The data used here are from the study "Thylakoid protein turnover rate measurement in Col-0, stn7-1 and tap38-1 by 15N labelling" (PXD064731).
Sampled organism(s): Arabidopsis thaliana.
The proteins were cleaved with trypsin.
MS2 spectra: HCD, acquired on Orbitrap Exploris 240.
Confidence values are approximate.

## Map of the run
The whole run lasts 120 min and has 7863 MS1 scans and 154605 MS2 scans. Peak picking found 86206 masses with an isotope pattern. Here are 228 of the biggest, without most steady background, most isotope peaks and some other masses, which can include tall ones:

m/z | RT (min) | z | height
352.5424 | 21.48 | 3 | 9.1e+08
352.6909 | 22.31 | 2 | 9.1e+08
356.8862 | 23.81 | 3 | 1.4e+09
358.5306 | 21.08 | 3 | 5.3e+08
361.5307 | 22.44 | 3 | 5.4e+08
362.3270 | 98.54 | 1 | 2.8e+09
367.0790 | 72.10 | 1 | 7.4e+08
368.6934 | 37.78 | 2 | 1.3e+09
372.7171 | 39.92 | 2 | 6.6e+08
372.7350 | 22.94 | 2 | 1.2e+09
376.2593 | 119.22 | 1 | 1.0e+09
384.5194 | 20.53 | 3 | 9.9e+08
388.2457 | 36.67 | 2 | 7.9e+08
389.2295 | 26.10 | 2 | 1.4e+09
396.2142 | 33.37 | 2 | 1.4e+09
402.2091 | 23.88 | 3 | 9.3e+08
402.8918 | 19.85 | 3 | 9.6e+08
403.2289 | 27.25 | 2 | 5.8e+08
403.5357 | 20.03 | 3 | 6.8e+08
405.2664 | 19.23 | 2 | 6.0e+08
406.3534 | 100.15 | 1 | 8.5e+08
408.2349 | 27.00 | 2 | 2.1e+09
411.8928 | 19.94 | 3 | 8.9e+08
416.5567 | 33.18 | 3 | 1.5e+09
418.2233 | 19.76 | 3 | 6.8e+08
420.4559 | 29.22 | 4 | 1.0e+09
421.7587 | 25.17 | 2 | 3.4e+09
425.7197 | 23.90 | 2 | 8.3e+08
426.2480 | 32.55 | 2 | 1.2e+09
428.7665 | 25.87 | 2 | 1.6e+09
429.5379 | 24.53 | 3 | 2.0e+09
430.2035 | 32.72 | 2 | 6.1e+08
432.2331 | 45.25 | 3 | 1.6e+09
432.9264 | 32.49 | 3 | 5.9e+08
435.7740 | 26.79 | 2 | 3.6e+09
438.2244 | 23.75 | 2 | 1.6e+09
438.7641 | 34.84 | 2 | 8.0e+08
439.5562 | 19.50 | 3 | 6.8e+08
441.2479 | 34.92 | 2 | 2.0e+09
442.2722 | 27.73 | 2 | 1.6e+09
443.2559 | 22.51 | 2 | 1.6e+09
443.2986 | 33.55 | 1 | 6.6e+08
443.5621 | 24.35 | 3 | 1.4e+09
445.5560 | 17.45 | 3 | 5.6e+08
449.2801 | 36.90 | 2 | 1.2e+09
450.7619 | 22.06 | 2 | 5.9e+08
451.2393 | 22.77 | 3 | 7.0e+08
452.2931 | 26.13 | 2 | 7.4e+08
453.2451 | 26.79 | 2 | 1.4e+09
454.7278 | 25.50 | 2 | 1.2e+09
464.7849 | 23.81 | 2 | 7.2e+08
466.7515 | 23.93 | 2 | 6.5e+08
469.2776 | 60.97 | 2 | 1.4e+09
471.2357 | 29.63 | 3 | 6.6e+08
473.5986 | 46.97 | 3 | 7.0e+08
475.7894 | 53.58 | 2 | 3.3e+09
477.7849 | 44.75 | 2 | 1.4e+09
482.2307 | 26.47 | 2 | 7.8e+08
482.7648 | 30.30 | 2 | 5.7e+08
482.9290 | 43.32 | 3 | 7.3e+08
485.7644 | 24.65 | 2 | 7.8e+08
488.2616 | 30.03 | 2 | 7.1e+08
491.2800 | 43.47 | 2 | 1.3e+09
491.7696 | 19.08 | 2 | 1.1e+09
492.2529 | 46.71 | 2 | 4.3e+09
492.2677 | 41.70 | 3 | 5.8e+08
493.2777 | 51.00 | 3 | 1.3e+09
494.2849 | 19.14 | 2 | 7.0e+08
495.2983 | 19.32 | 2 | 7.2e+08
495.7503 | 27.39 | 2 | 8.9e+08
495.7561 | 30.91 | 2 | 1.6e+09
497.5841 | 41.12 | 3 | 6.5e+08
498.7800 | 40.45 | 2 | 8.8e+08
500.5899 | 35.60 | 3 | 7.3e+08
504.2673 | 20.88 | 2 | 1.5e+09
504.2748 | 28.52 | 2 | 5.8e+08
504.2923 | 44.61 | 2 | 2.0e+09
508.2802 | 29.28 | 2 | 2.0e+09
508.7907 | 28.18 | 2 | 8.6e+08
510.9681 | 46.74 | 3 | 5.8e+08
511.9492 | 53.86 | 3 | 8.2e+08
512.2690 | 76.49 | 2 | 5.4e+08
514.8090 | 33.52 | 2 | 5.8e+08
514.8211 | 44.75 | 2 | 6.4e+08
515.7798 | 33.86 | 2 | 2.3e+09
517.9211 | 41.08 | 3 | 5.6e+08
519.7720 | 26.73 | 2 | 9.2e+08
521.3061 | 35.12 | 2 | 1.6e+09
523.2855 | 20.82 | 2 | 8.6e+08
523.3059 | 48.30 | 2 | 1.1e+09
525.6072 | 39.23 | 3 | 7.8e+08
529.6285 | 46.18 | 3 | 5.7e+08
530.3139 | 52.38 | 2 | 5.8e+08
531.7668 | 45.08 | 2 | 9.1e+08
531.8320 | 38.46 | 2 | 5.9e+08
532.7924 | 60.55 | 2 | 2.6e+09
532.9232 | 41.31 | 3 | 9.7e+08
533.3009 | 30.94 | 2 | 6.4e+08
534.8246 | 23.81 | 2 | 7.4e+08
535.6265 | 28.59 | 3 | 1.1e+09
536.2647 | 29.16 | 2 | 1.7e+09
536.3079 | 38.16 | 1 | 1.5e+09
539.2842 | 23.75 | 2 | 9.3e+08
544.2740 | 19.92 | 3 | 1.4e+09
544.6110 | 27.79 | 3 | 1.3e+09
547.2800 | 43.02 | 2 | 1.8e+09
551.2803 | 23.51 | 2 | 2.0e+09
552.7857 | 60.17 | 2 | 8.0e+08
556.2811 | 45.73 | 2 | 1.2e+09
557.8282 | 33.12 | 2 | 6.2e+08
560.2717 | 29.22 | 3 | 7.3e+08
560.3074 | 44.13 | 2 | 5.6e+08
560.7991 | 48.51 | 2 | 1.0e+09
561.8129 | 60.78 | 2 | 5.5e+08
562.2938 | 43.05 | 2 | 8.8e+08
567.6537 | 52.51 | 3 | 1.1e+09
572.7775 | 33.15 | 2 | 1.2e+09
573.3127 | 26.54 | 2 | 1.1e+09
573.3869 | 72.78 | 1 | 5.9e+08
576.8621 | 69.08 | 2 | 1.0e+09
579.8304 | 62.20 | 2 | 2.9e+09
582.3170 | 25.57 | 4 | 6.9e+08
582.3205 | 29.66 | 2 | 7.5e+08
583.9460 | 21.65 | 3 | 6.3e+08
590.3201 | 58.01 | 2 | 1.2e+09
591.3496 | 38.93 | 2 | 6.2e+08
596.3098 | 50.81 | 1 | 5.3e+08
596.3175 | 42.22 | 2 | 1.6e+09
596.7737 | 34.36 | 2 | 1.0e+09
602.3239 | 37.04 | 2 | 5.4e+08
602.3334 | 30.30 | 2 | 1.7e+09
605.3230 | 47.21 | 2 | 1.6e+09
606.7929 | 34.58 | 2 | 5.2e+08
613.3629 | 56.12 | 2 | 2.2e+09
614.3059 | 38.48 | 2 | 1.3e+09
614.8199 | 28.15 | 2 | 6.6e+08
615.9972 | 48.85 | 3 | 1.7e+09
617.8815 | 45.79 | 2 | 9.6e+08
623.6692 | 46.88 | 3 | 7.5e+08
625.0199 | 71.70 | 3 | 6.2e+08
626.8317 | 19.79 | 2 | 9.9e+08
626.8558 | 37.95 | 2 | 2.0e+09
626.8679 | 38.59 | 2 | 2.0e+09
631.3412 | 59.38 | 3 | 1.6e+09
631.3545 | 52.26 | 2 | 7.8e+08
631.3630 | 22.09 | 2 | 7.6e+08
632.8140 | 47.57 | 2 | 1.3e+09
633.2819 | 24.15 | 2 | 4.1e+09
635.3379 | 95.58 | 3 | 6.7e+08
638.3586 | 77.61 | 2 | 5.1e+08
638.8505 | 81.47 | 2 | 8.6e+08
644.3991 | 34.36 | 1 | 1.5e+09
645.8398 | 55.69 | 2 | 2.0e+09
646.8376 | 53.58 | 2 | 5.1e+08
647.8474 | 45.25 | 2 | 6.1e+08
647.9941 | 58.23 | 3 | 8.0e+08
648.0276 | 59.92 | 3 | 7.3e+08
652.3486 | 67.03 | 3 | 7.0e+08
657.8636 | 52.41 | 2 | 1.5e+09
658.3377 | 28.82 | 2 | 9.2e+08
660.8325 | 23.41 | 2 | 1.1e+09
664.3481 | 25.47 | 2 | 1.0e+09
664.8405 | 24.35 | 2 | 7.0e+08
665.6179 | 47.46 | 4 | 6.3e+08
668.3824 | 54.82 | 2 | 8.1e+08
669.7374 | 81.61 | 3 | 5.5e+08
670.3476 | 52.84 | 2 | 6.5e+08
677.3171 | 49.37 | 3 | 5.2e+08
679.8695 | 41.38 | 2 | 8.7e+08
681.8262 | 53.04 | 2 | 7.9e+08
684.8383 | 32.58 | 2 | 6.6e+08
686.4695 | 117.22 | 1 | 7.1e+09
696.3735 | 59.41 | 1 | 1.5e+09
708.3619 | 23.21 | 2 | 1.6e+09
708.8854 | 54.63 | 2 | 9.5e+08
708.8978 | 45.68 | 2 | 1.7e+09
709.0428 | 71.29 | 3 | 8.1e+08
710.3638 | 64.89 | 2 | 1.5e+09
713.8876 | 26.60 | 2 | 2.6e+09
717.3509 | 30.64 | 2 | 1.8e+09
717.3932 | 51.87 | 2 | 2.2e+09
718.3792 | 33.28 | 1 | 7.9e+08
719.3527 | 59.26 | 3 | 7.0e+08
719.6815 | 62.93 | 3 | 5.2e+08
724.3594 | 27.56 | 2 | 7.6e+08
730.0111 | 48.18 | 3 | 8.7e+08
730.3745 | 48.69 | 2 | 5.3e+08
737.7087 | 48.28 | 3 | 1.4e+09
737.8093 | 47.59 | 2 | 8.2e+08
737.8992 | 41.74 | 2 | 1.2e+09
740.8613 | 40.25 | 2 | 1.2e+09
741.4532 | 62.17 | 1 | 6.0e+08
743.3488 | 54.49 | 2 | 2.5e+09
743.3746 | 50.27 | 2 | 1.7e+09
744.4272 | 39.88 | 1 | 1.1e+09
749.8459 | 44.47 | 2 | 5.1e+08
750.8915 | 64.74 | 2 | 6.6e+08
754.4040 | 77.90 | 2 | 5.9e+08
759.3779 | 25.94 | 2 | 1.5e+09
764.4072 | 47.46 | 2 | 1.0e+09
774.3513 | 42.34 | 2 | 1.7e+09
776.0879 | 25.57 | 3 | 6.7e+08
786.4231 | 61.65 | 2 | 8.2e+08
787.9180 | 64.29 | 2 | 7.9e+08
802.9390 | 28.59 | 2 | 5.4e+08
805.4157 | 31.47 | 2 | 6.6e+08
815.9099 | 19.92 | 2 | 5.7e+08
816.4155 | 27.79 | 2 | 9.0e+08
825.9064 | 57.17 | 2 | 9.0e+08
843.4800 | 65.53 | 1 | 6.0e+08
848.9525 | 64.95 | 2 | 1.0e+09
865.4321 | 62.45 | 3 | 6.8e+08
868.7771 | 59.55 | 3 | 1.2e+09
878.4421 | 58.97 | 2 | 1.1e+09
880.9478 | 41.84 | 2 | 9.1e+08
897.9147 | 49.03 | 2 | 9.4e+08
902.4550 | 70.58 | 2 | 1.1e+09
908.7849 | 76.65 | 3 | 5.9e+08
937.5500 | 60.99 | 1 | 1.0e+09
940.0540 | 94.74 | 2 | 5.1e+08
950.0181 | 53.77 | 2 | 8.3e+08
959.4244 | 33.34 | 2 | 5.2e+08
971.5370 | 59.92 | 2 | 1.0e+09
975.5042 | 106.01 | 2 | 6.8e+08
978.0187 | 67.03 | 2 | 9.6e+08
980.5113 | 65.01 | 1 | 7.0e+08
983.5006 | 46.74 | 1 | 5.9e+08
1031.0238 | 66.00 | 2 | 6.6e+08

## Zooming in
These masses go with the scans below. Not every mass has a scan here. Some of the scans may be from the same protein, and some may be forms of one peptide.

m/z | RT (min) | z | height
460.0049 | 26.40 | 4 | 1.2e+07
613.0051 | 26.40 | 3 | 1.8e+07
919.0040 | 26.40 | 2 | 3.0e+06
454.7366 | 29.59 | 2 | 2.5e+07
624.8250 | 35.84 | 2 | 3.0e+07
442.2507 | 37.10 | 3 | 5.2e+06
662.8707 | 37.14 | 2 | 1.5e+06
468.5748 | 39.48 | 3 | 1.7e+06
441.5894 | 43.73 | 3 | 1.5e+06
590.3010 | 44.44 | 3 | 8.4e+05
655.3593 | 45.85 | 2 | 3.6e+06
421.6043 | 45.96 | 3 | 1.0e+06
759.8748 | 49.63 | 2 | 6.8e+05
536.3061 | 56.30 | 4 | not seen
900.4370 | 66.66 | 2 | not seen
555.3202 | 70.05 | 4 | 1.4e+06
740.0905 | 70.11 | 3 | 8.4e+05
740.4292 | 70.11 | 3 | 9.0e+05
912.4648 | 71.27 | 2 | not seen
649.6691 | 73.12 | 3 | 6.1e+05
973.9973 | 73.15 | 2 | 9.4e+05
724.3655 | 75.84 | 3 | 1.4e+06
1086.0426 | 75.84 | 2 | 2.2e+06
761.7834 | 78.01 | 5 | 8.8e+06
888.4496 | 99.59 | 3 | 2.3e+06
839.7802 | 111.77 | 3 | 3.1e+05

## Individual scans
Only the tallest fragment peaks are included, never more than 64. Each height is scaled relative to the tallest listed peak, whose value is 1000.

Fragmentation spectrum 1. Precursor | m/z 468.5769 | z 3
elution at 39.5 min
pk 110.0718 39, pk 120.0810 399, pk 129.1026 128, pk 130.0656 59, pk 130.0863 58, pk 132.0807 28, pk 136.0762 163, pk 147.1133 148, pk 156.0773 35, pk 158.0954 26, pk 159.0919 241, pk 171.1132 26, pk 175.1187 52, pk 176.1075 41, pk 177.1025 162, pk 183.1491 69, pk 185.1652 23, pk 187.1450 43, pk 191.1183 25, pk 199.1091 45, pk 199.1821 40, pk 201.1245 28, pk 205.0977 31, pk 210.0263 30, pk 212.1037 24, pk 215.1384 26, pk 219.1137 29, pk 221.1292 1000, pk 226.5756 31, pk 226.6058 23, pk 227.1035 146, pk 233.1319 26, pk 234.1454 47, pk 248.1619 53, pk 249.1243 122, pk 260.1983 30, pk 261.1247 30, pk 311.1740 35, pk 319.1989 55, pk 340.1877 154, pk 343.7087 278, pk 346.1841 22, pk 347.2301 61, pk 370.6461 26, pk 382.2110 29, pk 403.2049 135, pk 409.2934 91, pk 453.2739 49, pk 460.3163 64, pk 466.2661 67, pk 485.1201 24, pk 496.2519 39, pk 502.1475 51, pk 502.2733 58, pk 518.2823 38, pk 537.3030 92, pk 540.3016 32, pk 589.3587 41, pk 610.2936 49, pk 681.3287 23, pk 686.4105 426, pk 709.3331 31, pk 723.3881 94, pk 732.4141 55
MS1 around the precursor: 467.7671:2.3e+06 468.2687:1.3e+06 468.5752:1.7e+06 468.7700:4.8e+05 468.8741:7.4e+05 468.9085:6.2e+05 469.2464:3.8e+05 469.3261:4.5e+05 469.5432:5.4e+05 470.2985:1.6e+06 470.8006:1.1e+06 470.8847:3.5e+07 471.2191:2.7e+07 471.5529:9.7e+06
What each peak is: 147.1133 -> y1 +K; 248.1619 -> y2 +T; 319.1989 -> y3 +A; 466.2661 -> y4 +F; 537.3030 -> y5 +A; 723.3881 -> y6 +W; 212.1037 -> b2 +NP; 311.1740 -> b3 +V; 382.2110 -> b4 +A; 496.2519 -> b5 +N; 610.2936 -> b6 +N; 681.3287 -> b7 +A; 129.1026 -> y1-H2O; 130.0863 -> y1-NH3; 120.0810 -> immonium F; 159.0919 -> immonium W
Proposed sequence: NPVANNAWAFATK
How sure: confident, 99%

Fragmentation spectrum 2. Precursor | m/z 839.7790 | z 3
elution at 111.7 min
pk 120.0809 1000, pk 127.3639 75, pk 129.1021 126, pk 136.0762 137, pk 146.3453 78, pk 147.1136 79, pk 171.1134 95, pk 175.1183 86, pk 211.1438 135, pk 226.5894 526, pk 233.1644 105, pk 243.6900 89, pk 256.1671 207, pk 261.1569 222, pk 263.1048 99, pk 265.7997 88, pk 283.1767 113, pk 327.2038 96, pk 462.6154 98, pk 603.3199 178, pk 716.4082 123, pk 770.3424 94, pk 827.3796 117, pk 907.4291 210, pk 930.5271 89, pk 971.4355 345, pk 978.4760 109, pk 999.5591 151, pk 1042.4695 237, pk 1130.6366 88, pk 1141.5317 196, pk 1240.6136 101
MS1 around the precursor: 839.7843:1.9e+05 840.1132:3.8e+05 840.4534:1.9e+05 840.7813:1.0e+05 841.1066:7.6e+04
What each peak is: 147.1136 -> y1 +K; 261.1569 -> y2 +N; 770.3424 -> y7; 827.3796 -> y8 +G; 971.4355 -> y10 +GS; 1042.4695 -> y11 +A; 1141.5317 -> y12 +V; 1240.6136 -> y13 +V; 256.1671 -> b3 +AAL; 327.2038 -> b4 +A; 603.3199 -> b6 +EF; 716.4082 -> b7 +I; 1130.6366 -> b11; 129.1021 -> y1-H2O; 907.4291 -> y10-CH4SO; 978.4760 -> y11-CH4SO; 999.5591 -> b10-H2O; 171.1134 -> internal VA; 120.0809 -> immonium F
Proposed sequence: AALAEFISTLIFVVAGSGSGM[+15.9949]AFNK
How sure: confident, 99%

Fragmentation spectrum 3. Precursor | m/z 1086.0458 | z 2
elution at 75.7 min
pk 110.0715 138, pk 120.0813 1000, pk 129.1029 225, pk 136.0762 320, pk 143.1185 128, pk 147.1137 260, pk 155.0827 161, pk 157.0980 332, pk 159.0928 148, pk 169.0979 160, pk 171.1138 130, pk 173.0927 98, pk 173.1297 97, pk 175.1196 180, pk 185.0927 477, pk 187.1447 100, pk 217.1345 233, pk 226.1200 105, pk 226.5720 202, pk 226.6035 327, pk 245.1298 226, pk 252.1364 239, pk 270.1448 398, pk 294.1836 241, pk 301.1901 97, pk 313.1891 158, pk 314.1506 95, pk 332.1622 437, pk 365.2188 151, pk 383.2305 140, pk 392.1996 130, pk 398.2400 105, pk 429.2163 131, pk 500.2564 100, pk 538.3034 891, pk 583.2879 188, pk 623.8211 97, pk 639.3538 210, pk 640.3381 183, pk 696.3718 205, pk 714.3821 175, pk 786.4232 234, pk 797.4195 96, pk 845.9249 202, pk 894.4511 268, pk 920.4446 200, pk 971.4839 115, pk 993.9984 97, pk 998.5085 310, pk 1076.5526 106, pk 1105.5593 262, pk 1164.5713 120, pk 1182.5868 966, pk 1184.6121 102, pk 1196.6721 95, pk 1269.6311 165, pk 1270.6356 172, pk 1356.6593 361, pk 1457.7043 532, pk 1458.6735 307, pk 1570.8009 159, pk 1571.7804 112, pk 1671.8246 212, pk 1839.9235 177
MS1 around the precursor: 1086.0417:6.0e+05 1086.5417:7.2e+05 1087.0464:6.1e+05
What each peak is: 147.1137 -> y1 +K; 294.1836 -> y2 +F; 538.3034 -> y4 +PF; 639.3538 -> y5 +T; 786.4232 -> y6 +F; 998.5085 -> y8 +PD; 1182.5868 -> y10 +PS; 1269.6311 -> y11 +S; 1356.6593 -> y12 +S; 1457.7043 -> y13 +T; 1570.8009 -> y14 +I; 1671.8246 -> y15 +T; 1839.9235 -> y17 +PA; 993.9984 -> y18^2 +F; 185.0927 -> b2 +SP; 332.1622 -> b3 +F; 429.2163 -> b4 +P; 500.2564 -> b5 +A; 714.3821 -> b7 +TI; 1270.6356 -> b13; 129.1029 -> y1-H2O; 1164.5713 -> y10-H2O; 314.1506 -> b3-H2O; 583.2879 -> b6-H2O; 696.3718 -> b7-H2O; 797.4195 -> b8-H2O; 971.4839 -> b10-H2O; 157.0980 -> a2; 155.0827 -> internal AT-H2O; 169.0979 -> internal PA; 173.0927 -> internal AT; 217.1345 -> internal PF-CO; 245.1298 -> internal PF; 252.1364 -> internal PAT-H2O; 270.1448 -> internal PAT; 383.2305 -> internal PATI; 392.1996 -> internal PFF; 120.0813 -> immonium F
Proposed sequence: SPFPATITSSPSPDFTPFFK
How sure: confident, 99%

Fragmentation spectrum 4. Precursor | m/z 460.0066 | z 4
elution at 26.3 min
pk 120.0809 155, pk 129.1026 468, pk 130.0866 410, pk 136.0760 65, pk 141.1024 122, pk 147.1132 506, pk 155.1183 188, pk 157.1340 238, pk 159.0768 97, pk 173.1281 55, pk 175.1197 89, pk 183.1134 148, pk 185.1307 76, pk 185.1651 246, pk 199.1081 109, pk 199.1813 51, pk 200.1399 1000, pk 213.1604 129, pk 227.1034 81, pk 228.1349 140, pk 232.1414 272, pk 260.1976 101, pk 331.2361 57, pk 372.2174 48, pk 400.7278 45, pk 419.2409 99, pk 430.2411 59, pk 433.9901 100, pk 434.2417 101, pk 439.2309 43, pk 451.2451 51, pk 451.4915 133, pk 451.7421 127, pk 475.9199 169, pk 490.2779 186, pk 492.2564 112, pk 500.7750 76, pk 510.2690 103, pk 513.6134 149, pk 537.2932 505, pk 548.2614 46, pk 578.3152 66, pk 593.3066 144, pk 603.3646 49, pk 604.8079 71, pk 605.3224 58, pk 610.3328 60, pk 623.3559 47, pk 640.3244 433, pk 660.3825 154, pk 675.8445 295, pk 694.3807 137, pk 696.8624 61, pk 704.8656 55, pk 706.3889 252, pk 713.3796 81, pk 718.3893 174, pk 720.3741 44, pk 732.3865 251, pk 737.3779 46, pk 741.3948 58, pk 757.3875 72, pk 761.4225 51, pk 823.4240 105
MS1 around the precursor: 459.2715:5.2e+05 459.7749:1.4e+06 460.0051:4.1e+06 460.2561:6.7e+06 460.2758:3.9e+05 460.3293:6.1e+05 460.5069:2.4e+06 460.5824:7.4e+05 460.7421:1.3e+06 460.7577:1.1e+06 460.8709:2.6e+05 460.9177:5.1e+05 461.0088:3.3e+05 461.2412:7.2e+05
What each peak is: 147.1132 -> y1 +K; 260.1976 -> y2 +L; 331.2361 -> y3 +A; 500.7750 -> y9^2; 713.3796 -> y13^2; 475.9199 -> y13^3; 513.6134 -> y14^3 +I; 537.2932 -> y15^3 +A; 228.1349 -> b2 +NI; 129.1026 -> y1-H2O; 130.0866 -> y1-NH3; 492.2564 -> y9-NH3^2; 704.8656 -> y13-NH3^2; 510.2690 -> b10-H2O^2; 200.1399 -> a2
Proposed sequence: NIAIGRPDEATRPDALK
How sure: confident, 99%

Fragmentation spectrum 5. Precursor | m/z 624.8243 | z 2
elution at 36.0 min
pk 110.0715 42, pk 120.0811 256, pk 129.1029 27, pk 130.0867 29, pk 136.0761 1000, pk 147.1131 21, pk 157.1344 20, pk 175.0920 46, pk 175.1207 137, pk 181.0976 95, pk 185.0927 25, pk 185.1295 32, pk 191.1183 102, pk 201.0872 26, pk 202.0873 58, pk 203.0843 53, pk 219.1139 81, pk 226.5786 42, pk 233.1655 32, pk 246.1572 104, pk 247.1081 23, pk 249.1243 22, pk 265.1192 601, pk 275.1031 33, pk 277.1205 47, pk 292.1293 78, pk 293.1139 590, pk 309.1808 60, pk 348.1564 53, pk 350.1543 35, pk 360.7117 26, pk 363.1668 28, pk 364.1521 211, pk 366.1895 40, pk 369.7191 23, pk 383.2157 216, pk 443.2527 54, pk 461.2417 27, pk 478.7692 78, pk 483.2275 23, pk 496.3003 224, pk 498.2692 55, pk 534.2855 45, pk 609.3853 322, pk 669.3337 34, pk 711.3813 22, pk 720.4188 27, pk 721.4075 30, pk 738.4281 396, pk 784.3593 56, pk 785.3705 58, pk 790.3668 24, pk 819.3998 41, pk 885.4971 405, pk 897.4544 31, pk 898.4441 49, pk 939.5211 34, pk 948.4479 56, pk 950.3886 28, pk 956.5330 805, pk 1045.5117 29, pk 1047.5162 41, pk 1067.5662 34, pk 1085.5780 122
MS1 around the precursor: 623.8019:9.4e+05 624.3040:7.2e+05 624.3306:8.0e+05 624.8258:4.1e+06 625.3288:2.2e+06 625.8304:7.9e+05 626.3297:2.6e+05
What each peak is: 175.1207 -> y1 +R; 885.4971 -> y8; 443.2527 -> y8^2; 956.5330 -> y9 +A; 478.7692 -> y9^2; 1085.5780 -> y10 +E; 293.1139 -> b2 +YE; 364.1521 -> b3 +A; 939.5211 -> y9-NH3; 1067.5662 -> y10-H2O; 534.2855 -> y10-H2O^2; 275.1031 -> b2-H2O; 265.1192 -> a2; 201.0872 -> internal EA; 136.0761 -> immonium Y
Proposed sequence: YEAPANSGRKR
How sure: unlikely, 35%
Probable co-eluting peptide: MAFLDGNPPER [z=2] - 203.0843 -> b2; 350.1543 -> b3; 498.2692 -> y4; 669.3337 -> y6; 784.3593 -> y7

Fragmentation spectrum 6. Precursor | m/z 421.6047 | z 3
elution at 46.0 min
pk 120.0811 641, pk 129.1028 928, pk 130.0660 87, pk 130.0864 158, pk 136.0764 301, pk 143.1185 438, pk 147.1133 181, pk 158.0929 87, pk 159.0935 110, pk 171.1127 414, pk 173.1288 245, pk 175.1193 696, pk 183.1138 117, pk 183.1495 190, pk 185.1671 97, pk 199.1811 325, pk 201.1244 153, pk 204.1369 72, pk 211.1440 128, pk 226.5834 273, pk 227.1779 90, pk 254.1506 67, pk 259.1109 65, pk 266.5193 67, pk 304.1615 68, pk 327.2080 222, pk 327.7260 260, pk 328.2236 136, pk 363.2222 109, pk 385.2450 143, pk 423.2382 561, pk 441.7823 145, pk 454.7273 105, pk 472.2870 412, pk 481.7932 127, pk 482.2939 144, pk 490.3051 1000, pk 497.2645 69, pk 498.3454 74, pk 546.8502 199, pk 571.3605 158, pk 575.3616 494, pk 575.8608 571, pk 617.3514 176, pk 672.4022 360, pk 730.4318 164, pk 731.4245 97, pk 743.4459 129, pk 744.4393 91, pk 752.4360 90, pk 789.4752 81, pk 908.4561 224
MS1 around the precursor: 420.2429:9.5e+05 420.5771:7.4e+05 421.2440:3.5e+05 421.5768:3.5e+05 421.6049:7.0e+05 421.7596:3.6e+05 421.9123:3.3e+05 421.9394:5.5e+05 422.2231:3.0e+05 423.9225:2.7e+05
What each peak is: 175.1193 -> y1 +R; 498.3454 -> y4 +PLL; 327.7260 -> y5^2 +R; 385.2450 -> y6^2 +D; 441.7823 -> y7^2 +L; 490.3051 -> y8^2 +P; 327.2080 -> y8^3; 546.8502 -> y9^2 +L; 575.3616 -> y10^2 +G; 171.1127 -> b2 +LG; 158.0929 -> y1-NH3; 752.4360 -> y6-NH3; 481.7932 -> y8-NH3^2; 143.1185 -> a2; 482.2939 -> y8-NH3^2 iso1; 575.8608 -> y10^2 iso1
Proposed sequence: LGLPLDRPLLR
How sure: confident, 99%

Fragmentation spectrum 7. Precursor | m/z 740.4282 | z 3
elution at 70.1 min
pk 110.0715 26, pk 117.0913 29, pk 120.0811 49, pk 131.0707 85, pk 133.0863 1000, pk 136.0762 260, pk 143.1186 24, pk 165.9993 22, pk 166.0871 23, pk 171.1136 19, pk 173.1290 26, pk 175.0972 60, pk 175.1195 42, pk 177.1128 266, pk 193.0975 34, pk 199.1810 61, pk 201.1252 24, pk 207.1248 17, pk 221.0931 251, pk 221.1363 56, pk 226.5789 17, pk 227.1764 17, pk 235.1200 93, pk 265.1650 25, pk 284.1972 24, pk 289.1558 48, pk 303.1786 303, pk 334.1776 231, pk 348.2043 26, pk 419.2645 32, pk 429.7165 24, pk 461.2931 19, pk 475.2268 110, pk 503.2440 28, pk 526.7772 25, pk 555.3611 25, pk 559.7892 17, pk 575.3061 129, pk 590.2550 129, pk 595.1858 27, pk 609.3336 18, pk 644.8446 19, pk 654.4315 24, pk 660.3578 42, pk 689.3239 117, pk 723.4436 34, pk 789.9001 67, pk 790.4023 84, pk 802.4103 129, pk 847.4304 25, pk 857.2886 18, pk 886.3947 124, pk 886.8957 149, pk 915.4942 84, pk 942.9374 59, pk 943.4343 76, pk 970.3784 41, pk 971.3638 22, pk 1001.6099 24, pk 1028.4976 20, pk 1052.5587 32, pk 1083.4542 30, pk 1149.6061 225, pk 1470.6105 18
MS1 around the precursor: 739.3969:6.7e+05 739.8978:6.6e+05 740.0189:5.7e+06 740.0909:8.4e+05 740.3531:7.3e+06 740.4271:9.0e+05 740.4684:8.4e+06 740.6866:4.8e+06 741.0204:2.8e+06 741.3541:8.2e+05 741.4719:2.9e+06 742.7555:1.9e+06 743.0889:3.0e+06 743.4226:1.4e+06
What each peak is: 175.1195 -> y1 +R; 555.3611 -> y5; 654.4315 -> y6 +V; 1001.6099 -> y9 +AYL; 429.7165 -> b8^2; 503.2440 -> b9^2 +F; 559.7892 -> b10^2 +L; 609.3336 -> b11^2 +V; 644.8446 -> b12^2 +A; 110.0715 -> immonium H; 120.0811 -> immonium F; 136.0762 -> immonium Y
Proposed sequence: VVQHEAGHFLVAYLVGILPR isolated at M+1
How sure: likely, 80%

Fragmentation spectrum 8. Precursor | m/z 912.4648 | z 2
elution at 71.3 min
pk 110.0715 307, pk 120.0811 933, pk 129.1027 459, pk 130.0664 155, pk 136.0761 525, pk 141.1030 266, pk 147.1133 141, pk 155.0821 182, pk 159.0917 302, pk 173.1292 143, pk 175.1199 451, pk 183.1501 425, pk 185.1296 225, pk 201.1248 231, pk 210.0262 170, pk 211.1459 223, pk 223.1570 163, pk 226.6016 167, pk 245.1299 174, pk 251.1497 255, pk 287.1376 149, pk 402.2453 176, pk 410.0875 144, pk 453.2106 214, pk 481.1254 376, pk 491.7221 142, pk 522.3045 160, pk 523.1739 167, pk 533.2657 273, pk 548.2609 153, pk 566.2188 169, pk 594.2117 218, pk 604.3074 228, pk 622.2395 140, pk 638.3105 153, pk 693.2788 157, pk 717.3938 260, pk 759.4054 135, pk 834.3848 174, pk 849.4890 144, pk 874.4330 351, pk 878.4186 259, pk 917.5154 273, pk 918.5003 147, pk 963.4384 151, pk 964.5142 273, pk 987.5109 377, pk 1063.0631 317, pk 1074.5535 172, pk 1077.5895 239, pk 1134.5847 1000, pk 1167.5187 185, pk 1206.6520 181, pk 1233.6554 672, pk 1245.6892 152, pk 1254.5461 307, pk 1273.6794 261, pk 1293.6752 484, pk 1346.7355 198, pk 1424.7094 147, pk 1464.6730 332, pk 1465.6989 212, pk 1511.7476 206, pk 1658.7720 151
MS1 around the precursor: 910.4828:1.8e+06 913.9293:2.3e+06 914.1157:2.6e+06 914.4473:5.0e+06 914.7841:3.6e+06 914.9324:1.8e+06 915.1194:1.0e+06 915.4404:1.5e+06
What each peak is: 175.1199 -> y1 +R; 522.3045 -> y4 +TVF; 849.4890 -> y7 +EVV; 964.5142 -> y8 +D; 1077.5895 -> y9 +L; 1206.6520 -> y10 +E; 1293.6752 -> y11 +S; 1424.7094 -> y12 +M; 1511.7476 -> y13 +S; 185.1296 -> b2 +LA; 287.1376 -> internal AQS; 120.0811 -> immonium F
Proposed sequence: LAQSMSELDEVVTVFR
How sure: confident, 99%

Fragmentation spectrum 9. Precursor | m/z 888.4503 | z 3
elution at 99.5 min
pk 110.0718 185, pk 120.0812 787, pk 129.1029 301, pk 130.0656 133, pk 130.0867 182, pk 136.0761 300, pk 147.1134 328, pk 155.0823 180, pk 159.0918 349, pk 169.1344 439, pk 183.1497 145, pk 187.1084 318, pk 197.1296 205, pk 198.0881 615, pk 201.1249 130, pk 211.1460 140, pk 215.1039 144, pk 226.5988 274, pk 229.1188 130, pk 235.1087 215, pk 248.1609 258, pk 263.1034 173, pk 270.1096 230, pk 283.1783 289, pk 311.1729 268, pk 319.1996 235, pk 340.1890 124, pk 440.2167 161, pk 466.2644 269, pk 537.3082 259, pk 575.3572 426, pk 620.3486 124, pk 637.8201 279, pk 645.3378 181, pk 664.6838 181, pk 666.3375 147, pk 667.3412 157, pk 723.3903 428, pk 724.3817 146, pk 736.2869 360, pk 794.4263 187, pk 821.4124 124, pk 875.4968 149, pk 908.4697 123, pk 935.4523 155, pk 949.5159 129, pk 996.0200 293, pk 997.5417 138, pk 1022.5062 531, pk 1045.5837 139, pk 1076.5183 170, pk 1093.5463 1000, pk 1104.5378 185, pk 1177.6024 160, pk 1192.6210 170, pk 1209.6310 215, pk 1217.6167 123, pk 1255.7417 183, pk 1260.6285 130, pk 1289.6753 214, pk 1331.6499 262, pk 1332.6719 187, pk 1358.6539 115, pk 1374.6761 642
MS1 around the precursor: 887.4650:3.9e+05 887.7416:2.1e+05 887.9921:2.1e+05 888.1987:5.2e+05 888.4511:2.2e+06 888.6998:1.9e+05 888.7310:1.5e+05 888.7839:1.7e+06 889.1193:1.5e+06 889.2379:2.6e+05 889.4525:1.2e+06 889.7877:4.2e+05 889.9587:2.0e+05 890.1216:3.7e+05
Against scan 1, this peptide measures about 1259.62 Da heavier. Recurring here: that scan's y1, y2, y3, y4, y5 and y6.
What each peak is: 147.1134 -> y1 +K; 248.1609 -> y2 +T; 319.1996 -> y3 +A; 466.2644 -> y4 +F; 537.3082 -> y5 +A; 723.3903 -> y6 +W; 794.4263 -> y7 +A; 908.4697 -> y8 +N; 1022.5062 -> y9 +N; 1093.5463 -> y10 +A; 1192.6210 -> y11 +V; 1289.6753 -> y12 +P; 645.3378 -> y12^2; 198.0881 -> b2 +[+43.0058]-GP; 311.1729 -> b3 +L; 440.2167 -> b4 +E; 667.3412 -> b6 +NL; 1260.6285 -> b11; 1374.6761 -> b12 +N; 821.4124 -> b15^2 +PVA; 935.4523 -> b17^2 +NN; 129.1029 -> y1-H2O; 130.0867 -> y1-NH3; 1076.5183 -> y10-NH3; 283.1783 -> a3; 169.1344 -> internal PV-CO; 183.1497 -> internal PL-CO; 197.1296 -> internal PV; 201.1249 -> internal LD-CO; 211.1460 -> internal PL; 229.1188 -> internal LD; 340.1890 -> internal PLE; 110.0718 -> immonium H; 120.0812 -> immonium F; 159.0918 -> immonium W
Proposed sequence: [+43.0058]-GPLENLLDHLDNPVANNAWAFATK
How sure: likely, 80%

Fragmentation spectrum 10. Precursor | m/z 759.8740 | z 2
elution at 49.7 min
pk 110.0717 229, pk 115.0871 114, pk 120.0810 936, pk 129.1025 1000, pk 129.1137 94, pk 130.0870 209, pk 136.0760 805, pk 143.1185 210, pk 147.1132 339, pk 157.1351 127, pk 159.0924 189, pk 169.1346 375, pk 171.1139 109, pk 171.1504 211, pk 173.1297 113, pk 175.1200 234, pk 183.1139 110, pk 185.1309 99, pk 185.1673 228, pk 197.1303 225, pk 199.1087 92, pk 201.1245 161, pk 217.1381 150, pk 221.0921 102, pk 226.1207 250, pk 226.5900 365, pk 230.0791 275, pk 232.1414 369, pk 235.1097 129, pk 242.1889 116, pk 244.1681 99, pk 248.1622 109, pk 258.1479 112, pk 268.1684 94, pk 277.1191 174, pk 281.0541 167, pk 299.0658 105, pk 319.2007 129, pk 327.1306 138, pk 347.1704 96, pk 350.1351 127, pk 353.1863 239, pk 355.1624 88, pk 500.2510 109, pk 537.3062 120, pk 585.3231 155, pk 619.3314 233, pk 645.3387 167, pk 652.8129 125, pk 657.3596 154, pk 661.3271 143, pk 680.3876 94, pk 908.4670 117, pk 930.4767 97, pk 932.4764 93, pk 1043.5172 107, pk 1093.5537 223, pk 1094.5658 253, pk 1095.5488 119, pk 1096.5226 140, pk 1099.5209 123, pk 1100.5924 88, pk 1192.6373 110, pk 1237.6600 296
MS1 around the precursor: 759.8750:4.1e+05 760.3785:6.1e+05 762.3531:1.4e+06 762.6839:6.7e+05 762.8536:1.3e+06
Against scan 1, this peptide measures about 115.02 Da heavier. The peaks in common include scan 1's y1, y2, y3 and y5. Moved by the same mass: scan 1's b2 to 327.1306 (b3 here).
What each peak is: 147.1132 -> y1 +K; 248.1622 -> y2 +T; 319.2007 -> y3 +A; 537.3062 -> y5 +AF; 908.4670 -> y8 +NAW; 1093.5537 -> y10 +AN; 1192.6373 -> y11 +V; 645.3387 -> y12^2 +P; 230.0791 -> b2 +DN; 327.1306 -> b3 +P; 129.1025 -> y1-H2O; 130.0870 -> y1-NH3; 268.1684 -> internal PVA; 120.0810 -> immonium F; 159.0924 -> immonium W; 1094.5658 -> y10 iso1
Proposed sequence: DNPVANNAWAFATK
How sure: confident, 99%

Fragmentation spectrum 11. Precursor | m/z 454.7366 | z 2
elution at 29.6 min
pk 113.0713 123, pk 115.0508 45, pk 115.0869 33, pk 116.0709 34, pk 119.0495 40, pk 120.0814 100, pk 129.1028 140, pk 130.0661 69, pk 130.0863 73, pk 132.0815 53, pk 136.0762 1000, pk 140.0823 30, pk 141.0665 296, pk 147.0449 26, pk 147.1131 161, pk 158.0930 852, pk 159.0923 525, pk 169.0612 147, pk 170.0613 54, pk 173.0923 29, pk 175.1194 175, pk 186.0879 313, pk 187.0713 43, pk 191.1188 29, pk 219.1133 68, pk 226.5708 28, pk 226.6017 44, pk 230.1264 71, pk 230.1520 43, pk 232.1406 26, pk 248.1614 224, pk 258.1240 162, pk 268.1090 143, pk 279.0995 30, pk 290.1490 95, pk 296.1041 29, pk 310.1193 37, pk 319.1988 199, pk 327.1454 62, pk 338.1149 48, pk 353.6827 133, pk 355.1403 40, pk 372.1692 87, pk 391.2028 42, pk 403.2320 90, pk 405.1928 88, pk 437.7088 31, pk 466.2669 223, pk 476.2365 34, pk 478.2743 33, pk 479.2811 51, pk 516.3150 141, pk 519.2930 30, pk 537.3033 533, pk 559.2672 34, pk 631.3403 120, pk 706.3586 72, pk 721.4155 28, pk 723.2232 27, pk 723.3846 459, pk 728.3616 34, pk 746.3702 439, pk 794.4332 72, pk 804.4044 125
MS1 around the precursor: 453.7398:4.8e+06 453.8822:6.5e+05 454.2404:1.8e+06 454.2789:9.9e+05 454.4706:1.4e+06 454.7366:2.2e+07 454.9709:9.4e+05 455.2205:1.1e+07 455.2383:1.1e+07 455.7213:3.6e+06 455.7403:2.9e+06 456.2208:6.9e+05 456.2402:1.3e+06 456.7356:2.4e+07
Relative to scan 1, this peptide measures about 495.25 Da lighter. Recurring here: that scan's y1, y2, y3, y4, y5 and y6.
What each peak is: 147.1131 -> y1 +K; 248.1614 -> y2 +T; 319.1988 -> y3 +A; 466.2669 -> y4 +F; 537.3033 -> y5 +A; 723.3846 -> y6 +W; 186.0879 -> b2 +NA; 372.1692 -> b3 +W; 129.1028 -> y1-H2O; 130.0863 -> y1-NH3; 230.1520 -> y2-H2O; 519.2930 -> y5-H2O; 706.3586 -> y6-NH3; 353.6827 -> y6-NH3^2; 169.0612 -> b2-NH3; 355.1403 -> b3-NH3; 158.0930 -> a2; 173.0923 -> internal AT; 191.1188 -> internal AF-CO; 219.1133 -> internal AF; 258.1240 -> internal AW; 290.1490 -> internal AFA; 405.1928 -> internal WAF; 120.0814 -> immonium F; 159.0923 -> immonium W
Proposed sequence: NAWAFATK
How sure: confident, 99%

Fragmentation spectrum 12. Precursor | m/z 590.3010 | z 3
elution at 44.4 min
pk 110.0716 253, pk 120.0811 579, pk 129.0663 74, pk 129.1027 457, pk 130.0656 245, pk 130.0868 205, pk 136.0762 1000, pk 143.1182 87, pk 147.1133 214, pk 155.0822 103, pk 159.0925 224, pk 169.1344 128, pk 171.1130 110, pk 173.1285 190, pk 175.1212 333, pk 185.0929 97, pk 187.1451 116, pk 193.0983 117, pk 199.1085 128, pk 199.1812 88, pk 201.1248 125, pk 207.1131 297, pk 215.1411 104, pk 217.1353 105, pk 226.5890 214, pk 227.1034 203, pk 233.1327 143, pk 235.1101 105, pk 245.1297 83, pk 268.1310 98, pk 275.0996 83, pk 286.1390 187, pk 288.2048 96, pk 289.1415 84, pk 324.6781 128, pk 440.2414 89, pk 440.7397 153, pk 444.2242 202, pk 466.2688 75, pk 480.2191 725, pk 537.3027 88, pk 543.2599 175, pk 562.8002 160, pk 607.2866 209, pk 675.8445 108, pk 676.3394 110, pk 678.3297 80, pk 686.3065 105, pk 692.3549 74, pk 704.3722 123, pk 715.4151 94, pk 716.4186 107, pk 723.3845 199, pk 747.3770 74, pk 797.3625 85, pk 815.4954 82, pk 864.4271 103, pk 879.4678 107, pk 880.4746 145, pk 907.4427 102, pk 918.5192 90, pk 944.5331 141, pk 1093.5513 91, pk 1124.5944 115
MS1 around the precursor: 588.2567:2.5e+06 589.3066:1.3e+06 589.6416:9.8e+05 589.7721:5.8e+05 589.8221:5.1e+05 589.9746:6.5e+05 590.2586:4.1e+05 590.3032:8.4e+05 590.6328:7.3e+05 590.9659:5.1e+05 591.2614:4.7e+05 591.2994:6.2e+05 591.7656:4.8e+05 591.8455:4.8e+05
Against scan 10, this peptide measures about 250.15 Da heavier. Shared peaks include that scan's y1, y5 and y10. Shifted by that mass: scan 10's b2 to 480.2191 (b4 here).
What each peak is: 147.1133 -> y1 +K; 466.2688 -> y4 +FAT; 537.3027 -> y5 +A; 723.3845 -> y6 +W; 1093.5513 -> y10; 480.2191 -> b4; 289.1415 -> b5^2 +P; 676.3394 -> b6 +V; 747.3770 -> b7 +A; 129.1027 -> y1-H2O; 130.0868 -> y1-NH3; 110.0716 -> immonium H; 120.0811 -> immonium F; 159.0925 -> immonium W
Proposed sequence: HLDNPVANNAWAFATK
How sure: confident, 99%

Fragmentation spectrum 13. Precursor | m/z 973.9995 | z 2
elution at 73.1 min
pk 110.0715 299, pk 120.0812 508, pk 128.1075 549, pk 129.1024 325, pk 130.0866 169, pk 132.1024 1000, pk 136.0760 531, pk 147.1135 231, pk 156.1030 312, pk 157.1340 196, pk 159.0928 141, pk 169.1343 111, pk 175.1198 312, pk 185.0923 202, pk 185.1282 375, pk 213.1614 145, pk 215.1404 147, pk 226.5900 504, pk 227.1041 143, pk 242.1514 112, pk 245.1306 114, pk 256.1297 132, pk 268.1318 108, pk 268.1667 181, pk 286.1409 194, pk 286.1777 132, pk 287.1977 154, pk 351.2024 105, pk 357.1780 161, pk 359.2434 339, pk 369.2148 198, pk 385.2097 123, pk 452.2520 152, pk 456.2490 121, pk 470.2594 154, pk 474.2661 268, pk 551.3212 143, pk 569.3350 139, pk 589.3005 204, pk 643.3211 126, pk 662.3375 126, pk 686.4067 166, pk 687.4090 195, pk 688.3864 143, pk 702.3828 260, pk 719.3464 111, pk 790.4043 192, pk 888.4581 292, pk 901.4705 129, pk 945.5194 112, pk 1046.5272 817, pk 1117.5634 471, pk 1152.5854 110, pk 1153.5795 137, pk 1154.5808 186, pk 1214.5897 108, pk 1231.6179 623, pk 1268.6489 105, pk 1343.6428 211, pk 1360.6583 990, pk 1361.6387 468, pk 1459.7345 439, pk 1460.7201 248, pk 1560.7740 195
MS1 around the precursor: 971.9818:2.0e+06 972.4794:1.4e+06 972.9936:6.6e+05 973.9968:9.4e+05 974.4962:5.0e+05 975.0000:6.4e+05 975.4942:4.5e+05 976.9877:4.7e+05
What each peak is: 175.1198 -> y1 +R; 359.2434 -> y3 +AL; 474.2661 -> y4 +D; 589.3005 -> y5 +D; 702.3828 -> y6 +I; 888.4581 -> y7 +W; 1046.5272 -> y9 +AS; 1117.5634 -> y10 +A; 1231.6179 -> y11 +N; 1360.6583 -> y12 +E; 1459.7345 -> y13 +V; 1560.7740 -> y14 +T; 185.1282 -> b2 +IA; 286.1777 -> b3 +T; 901.4705 -> b9; 456.2490 -> y4-H2O; 1214.5897 -> y11-NH3; 1343.6428 -> y12-NH3; 268.1667 -> b3-H2O; 369.2148 -> b4-H2O; 470.2594 -> b5-H2O; 569.3350 -> b6-H2O; 157.1340 -> a2; 159.0928 -> immonium W
Proposed sequence: IATTTVENAASWIDDALR
How sure: confident, 99%

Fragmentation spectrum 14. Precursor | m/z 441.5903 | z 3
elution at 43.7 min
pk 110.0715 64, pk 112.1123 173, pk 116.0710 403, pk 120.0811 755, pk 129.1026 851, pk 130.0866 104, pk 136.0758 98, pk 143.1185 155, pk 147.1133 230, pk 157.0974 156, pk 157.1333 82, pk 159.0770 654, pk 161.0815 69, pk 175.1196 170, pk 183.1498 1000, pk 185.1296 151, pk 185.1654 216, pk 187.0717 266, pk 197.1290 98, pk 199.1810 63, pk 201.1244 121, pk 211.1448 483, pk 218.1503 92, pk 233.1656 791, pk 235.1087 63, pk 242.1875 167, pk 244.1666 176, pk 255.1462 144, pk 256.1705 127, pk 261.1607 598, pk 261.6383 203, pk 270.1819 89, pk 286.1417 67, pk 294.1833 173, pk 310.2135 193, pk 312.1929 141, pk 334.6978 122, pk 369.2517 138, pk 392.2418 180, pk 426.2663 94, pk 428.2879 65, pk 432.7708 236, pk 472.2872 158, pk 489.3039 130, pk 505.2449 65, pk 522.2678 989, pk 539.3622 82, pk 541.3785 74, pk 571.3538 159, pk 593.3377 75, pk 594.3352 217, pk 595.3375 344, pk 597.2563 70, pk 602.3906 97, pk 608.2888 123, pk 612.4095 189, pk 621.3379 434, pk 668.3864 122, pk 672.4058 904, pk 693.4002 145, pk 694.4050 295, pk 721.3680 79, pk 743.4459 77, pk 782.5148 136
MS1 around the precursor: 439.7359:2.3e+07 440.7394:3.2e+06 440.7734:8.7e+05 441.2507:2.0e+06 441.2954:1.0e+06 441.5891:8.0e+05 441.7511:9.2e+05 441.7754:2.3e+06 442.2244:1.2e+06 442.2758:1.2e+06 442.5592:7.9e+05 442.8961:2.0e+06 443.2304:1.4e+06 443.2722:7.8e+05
What each peak is: 147.1133 -> y1 +K; 218.1503 -> y2 +A; 489.3039 -> y5 +TAV; 602.3906 -> y6 +L; 608.2888 -> b6; 721.3680 -> b7 +L; 129.1026 -> y1-H2O; 130.0866 -> y1-NH3; 201.1244 -> y2-NH3; 120.0811 -> immonium F
Proposed sequence: KGFGSMLLTAVAK
How sure: probable, 90%
Probable co-eluting peptide: VGLALALKP [z=2] - 116.0710 -> y1; 157.0974 -> b2; 244.1666 -> y2; 270.1819 -> b3; 428.2879 -> y4; 612.4095 -> y6; 782.5148 -> y8

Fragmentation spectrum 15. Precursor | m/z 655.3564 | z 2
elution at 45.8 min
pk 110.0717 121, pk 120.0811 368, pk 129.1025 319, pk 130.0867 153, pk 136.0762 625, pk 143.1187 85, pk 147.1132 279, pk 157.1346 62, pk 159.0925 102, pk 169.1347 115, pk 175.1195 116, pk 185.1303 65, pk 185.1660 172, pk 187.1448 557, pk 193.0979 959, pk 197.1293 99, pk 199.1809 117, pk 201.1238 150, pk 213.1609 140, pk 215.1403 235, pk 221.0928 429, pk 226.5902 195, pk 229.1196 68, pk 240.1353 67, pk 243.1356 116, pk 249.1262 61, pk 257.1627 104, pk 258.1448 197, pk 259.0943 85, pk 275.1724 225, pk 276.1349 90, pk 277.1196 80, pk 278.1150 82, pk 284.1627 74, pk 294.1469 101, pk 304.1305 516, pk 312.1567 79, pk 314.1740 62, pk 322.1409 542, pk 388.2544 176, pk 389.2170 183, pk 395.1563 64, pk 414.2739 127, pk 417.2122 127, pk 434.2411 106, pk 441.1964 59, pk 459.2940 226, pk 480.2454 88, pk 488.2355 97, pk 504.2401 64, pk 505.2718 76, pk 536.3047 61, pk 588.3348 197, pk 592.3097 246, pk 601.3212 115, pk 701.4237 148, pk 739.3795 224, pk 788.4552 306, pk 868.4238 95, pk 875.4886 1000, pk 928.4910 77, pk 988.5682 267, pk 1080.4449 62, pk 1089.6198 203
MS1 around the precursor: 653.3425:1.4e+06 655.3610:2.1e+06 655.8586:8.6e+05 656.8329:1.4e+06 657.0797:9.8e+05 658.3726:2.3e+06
What each peak is: 147.1132 -> y1 +K; 275.1724 -> y2 +Q; 388.2544 -> y3 +L; 459.2940 -> y4 +A; 588.3348 -> y5 +E; 701.4237 -> y6 +L; 788.4552 -> y7 +S; 875.4886 -> y8 +S; 988.5682 -> y9 +L; 1089.6198 -> y10 +T; 221.0928 -> b2 +GY; 322.1409 -> b3 +T; 129.1025 -> y1-H2O; 130.0867 -> y1-NH3; 257.1627 -> y2-H2O; 258.1448 -> y2-NH3; 536.3047 -> y10-H2O^2; 304.1305 -> b3-H2O; 417.2122 -> b4-H2O; 193.0979 -> a2; 294.1469 -> a3; 157.1346 -> internal AL-CO; 185.1303 -> internal AL; 187.1448 -> internal TL-CO; 197.1293 -> internal TL-H2O; 201.1238 -> internal LS; 215.1403 -> internal TL; 243.1356 -> internal LE; 314.1740 -> internal LEA; 136.0762 -> immonium Y
Proposed sequence: GYTLSSLEALQK
How sure: confident, 99%

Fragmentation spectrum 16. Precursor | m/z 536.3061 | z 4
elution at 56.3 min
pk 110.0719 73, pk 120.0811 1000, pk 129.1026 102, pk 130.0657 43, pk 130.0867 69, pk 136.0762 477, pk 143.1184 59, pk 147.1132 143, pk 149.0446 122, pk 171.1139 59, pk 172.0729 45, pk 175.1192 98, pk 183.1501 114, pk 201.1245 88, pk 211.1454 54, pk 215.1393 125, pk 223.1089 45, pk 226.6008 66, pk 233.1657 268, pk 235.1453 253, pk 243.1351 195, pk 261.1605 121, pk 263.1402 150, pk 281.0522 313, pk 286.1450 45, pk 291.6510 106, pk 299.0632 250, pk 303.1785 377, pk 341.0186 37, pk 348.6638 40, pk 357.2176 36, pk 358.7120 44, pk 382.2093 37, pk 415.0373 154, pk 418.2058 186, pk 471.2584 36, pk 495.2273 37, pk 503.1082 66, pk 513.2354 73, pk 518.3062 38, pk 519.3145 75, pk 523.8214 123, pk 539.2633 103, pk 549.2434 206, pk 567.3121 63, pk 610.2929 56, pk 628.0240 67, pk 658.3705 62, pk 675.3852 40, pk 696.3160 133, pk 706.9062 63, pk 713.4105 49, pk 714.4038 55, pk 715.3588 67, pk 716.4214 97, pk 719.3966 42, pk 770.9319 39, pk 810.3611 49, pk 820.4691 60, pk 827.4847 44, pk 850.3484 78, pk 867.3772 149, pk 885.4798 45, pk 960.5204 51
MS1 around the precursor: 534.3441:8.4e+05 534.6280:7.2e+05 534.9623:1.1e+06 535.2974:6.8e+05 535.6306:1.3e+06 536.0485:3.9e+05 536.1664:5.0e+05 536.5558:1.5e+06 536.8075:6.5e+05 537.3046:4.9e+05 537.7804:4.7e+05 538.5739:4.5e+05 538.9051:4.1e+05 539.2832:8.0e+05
What each peak is: 147.1132 -> y1 +K; 567.3121 -> y5; 523.8214 -> y9^2; 770.9319 -> y13^2; 820.4691 -> y14^2 +V; 628.0240 -> y16^3 +LE; 261.1605 -> b2 +LF; 129.1026 -> y1-H2O; 130.0867 -> y1-NH3; 130.0657 -> y2-NH3^2; 233.1657 -> a2; 110.0719 -> immonium H; 120.0811 -> immonium F
Proposed sequence: LFLEVEHLDLRPIPPPEK
How sure: probable, 90%

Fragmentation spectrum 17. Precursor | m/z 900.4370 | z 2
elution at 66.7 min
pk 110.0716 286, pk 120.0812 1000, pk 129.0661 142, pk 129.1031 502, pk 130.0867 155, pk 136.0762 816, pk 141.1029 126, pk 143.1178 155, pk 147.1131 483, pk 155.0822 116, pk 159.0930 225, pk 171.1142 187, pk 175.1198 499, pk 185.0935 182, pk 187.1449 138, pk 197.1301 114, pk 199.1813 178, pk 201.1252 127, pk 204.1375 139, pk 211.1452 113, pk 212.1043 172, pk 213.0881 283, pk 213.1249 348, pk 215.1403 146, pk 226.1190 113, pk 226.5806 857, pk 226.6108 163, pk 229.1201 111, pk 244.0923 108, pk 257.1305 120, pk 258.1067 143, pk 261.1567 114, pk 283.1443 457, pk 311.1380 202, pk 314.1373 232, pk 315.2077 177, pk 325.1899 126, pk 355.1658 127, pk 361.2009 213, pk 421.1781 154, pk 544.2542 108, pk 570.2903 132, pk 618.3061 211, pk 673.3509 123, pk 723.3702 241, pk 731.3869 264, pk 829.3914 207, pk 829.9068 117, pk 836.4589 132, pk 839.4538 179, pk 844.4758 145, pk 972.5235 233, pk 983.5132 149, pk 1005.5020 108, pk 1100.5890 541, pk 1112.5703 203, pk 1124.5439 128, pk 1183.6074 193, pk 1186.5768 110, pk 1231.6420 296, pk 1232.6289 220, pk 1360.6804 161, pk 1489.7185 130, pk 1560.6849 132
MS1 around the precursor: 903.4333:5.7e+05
What each peak is: 175.1198 -> y1 +R; 361.2009 -> y2 +W; 618.3061 -> y4 +QE; 731.3869 -> y5 +L; 844.4758 -> y6 +I; 972.5235 -> y7 +Q; 1100.5890 -> y9 +GA; 1231.6420 -> y10 +M; 1360.6804 -> y11 +Q[+0.9840]; 1489.7185 -> y12 +E; 311.1380 -> b2 +FY; 283.1443 -> a2; 120.0812 -> immonium F; 136.0762 -> immonium Y; 159.0930 -> immonium W
Proposed sequence: FYEQ[+0.9840]MGAQILQEWR
How sure: likely, 75%
Competing matches: FYEQMGAQILQEWR isolated at M+1 [unlikely, 15%]
The 1 Da shift has two readings: isotope or deamidation.

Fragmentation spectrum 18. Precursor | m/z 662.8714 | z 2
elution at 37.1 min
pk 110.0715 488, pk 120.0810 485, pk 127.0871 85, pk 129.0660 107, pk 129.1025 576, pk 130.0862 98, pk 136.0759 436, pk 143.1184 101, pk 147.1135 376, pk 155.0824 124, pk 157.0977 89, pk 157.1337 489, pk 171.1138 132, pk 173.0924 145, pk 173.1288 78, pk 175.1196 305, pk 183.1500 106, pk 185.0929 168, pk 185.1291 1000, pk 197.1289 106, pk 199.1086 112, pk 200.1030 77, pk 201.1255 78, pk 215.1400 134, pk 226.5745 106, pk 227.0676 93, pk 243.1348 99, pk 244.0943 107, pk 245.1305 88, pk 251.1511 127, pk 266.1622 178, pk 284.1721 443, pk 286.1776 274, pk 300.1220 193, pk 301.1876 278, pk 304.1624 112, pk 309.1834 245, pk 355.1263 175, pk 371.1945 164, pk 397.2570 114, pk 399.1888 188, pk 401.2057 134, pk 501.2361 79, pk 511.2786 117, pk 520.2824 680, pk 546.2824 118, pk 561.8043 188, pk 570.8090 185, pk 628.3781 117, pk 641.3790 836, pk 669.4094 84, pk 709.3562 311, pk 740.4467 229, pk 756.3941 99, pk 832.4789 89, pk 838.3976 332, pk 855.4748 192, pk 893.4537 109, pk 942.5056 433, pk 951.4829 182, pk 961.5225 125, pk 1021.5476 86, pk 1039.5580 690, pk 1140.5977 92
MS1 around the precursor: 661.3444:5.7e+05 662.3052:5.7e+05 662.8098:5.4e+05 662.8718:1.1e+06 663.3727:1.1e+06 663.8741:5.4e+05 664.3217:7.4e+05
What each peak is: 147.1135 -> y1 +K; 284.1721 -> y2 +H; 397.2570 -> y3 +I; 641.3790 -> y5 +PF; 740.4467 -> y6 +V; 855.4748 -> y7 +D; 942.5056 -> y8 +S; 1039.5580 -> y9 +P; 520.2824 -> y9^2; 1140.5977 -> y10 +T; 570.8090 -> y10^2; 185.1291 -> b2 +LA; 286.1776 -> b3 +T; 129.1025 -> y1-H2O; 130.0862 -> y1-NH3; 266.1622 -> y2-H2O; 1021.5476 -> y9-H2O; 511.2786 -> y9-H2O^2; 561.8043 -> y10-H2O^2; 157.1337 -> a2; 155.0824 -> internal AT-H2O; 157.0977 -> internal PS-CO; 171.1138 -> internal TP-CO; 173.0924 -> internal AT; 185.0929 -> internal PS; 197.1289 -> internal VP; 199.1086 -> internal TP; 245.1305 -> internal PF; 251.1511 -> internal IH; 300.1220 -> internal PSD; 399.1888 -> internal PSDV; 110.0715 -> immonium H; 120.0810 -> immonium F
Proposed sequence: LATPSDVPFIHK
How sure: confident, 99%

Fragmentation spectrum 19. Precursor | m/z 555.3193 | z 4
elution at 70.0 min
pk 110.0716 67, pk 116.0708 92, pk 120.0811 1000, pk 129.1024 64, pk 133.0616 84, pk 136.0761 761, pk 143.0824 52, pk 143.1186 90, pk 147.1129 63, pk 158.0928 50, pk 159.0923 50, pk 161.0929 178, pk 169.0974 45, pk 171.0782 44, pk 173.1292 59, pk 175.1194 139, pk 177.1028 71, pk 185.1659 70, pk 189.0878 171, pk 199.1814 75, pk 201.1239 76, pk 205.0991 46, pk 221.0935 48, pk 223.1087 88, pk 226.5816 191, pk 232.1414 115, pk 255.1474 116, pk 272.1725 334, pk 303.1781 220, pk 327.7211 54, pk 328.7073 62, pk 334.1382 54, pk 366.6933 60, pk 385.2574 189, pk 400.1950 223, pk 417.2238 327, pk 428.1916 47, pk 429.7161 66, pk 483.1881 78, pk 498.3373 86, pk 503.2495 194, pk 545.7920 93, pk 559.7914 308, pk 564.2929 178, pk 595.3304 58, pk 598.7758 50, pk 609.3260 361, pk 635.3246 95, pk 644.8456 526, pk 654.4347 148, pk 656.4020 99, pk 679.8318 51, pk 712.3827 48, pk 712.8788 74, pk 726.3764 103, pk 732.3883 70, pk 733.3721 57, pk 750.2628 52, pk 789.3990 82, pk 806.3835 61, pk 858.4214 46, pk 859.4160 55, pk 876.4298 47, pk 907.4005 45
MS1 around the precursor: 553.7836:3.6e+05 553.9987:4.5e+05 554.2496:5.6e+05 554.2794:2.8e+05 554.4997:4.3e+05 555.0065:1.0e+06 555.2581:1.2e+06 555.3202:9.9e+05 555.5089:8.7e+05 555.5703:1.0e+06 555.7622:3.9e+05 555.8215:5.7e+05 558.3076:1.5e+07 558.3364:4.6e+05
What each peak is: 175.1194 -> y1 +R; 272.1725 -> y2 +P; 385.2574 -> y3 +L; 498.3373 -> y4 +I; 654.4347 -> y6 +VG; 327.7211 -> y6^2; 858.4214 -> b8; 429.7161 -> b8^2; 503.2495 -> b9^2 +F; 559.7914 -> b10^2 +L; 609.3260 -> b11^2 +V; 644.8456 -> b12^2 +A; 726.3764 -> b13^2 +Y; 158.0928 -> y1-NH3; 255.1474 -> y2-NH3; 110.0716 -> immonium H; 120.0811 -> immonium F; 136.0761 -> immonium Y
Proposed sequence: VVQHEAGHFLVAYLVGILPR
How sure: confident, 99%

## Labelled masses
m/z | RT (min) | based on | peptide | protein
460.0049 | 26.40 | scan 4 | NIAIGRPDEATRPDALK | TIP1-1
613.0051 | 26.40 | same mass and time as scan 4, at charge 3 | NIAIGRPDEATRPDALK | TIP1-1
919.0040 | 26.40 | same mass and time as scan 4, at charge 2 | NIAIGRPDEATRPDALK | TIP1-1
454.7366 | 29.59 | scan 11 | NAWAFATK | LHCB3
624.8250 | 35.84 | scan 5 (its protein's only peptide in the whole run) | YEAPANSGRKR (only a guess) | ERF106, if the peptide is right (rests on one peptide)
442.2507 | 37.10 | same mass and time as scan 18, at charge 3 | LATPSDVPFIHK | GNAT8
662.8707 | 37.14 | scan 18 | LATPSDVPFIHK | GNAT8
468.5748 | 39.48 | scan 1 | NPVANNAWAFATK | LHCB3
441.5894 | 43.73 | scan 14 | KGFGSMLLTAVAK | GNAT8
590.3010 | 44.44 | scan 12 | HLDNPVANNAWAFATK | LHCB3
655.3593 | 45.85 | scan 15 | GYTLSSLEALQK | Stress regulated protein (A0A654G515)
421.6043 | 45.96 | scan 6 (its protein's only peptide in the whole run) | LGLPLDRPLLR | At3g48380 (rests on one peptide)
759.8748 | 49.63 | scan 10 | DNPVANNAWAFATK | LHCB3
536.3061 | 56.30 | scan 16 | LFLEVEHLDLRPIPPPEK | UBP12
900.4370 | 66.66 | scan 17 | FYEQ[+0.9840]MGAQILQEWR (uncertain) | GNAT8
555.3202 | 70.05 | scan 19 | VVQHEAGHFLVAYLVGILPR | Stress regulated protein (A0A654G515)
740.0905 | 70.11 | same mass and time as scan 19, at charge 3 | VVQHEAGHFLVAYLVGILPR | Stress regulated protein (A0A654G515)
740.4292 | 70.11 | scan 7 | VVQHEAGHFLVAYLVGILPR isolated at M+1 (uncertain) | Stress regulated protein (A0A654G515), if the peptide is right
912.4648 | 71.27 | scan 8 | LAQSMSELDEVVTVFR | APG3
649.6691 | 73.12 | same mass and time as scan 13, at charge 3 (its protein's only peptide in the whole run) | IATTTVENAASWIDDALR | Alanine-tRNA ligase (Q94AZ5) (rests on one peptide)
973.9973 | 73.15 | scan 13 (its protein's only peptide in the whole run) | IATTTVENAASWIDDALR | Alanine-tRNA ligase (Q94AZ5) (rests on one peptide)
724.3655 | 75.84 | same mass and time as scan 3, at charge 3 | SPFPATITSSPSPDFTPFFK | GNAT8
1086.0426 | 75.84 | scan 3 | SPFPATITSSPSPDFTPFFK | GNAT8
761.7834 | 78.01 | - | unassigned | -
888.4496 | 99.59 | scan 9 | [+43.0058]-GPLENLLDHLDNPVANNAWAFATK (uncertain) | LHCB3, if the peptide is right
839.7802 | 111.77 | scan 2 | AALAEFISTLIFVVAGSGSGM[+15.9949]AFNK | TIP1-1

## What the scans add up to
- Scans 1, 10, 11 and 12: 4 peptides of Chlorophyll a-b binding protein 3, chloroplastic (LHCB3, Q9S7M0). These scans cover residues 245-260 of its 265 residues. Scan 9 may belong here too.
- Scans 2 and 4: 2 peptides of Aquaporin TIP1-1 (TIP1-1, P25818). These scans cover residues 5-46 of its 251 residues.
- Scans 3, 14, 17 and 18: 4 peptides of GCN5-related N-acetyltransferase 8 (GNAT8, Q9ZV06). These scans cover residues 36-47, 92-111, 170-182 and 206-219 of its 236 residues.
- Scans 15 and 19: 2 peptides of Stress regulated protein (AN1_LOCUS23458, A0A654G515). These scans cover residues 183-214 of its 341 residues. Scan 7 may belong here too.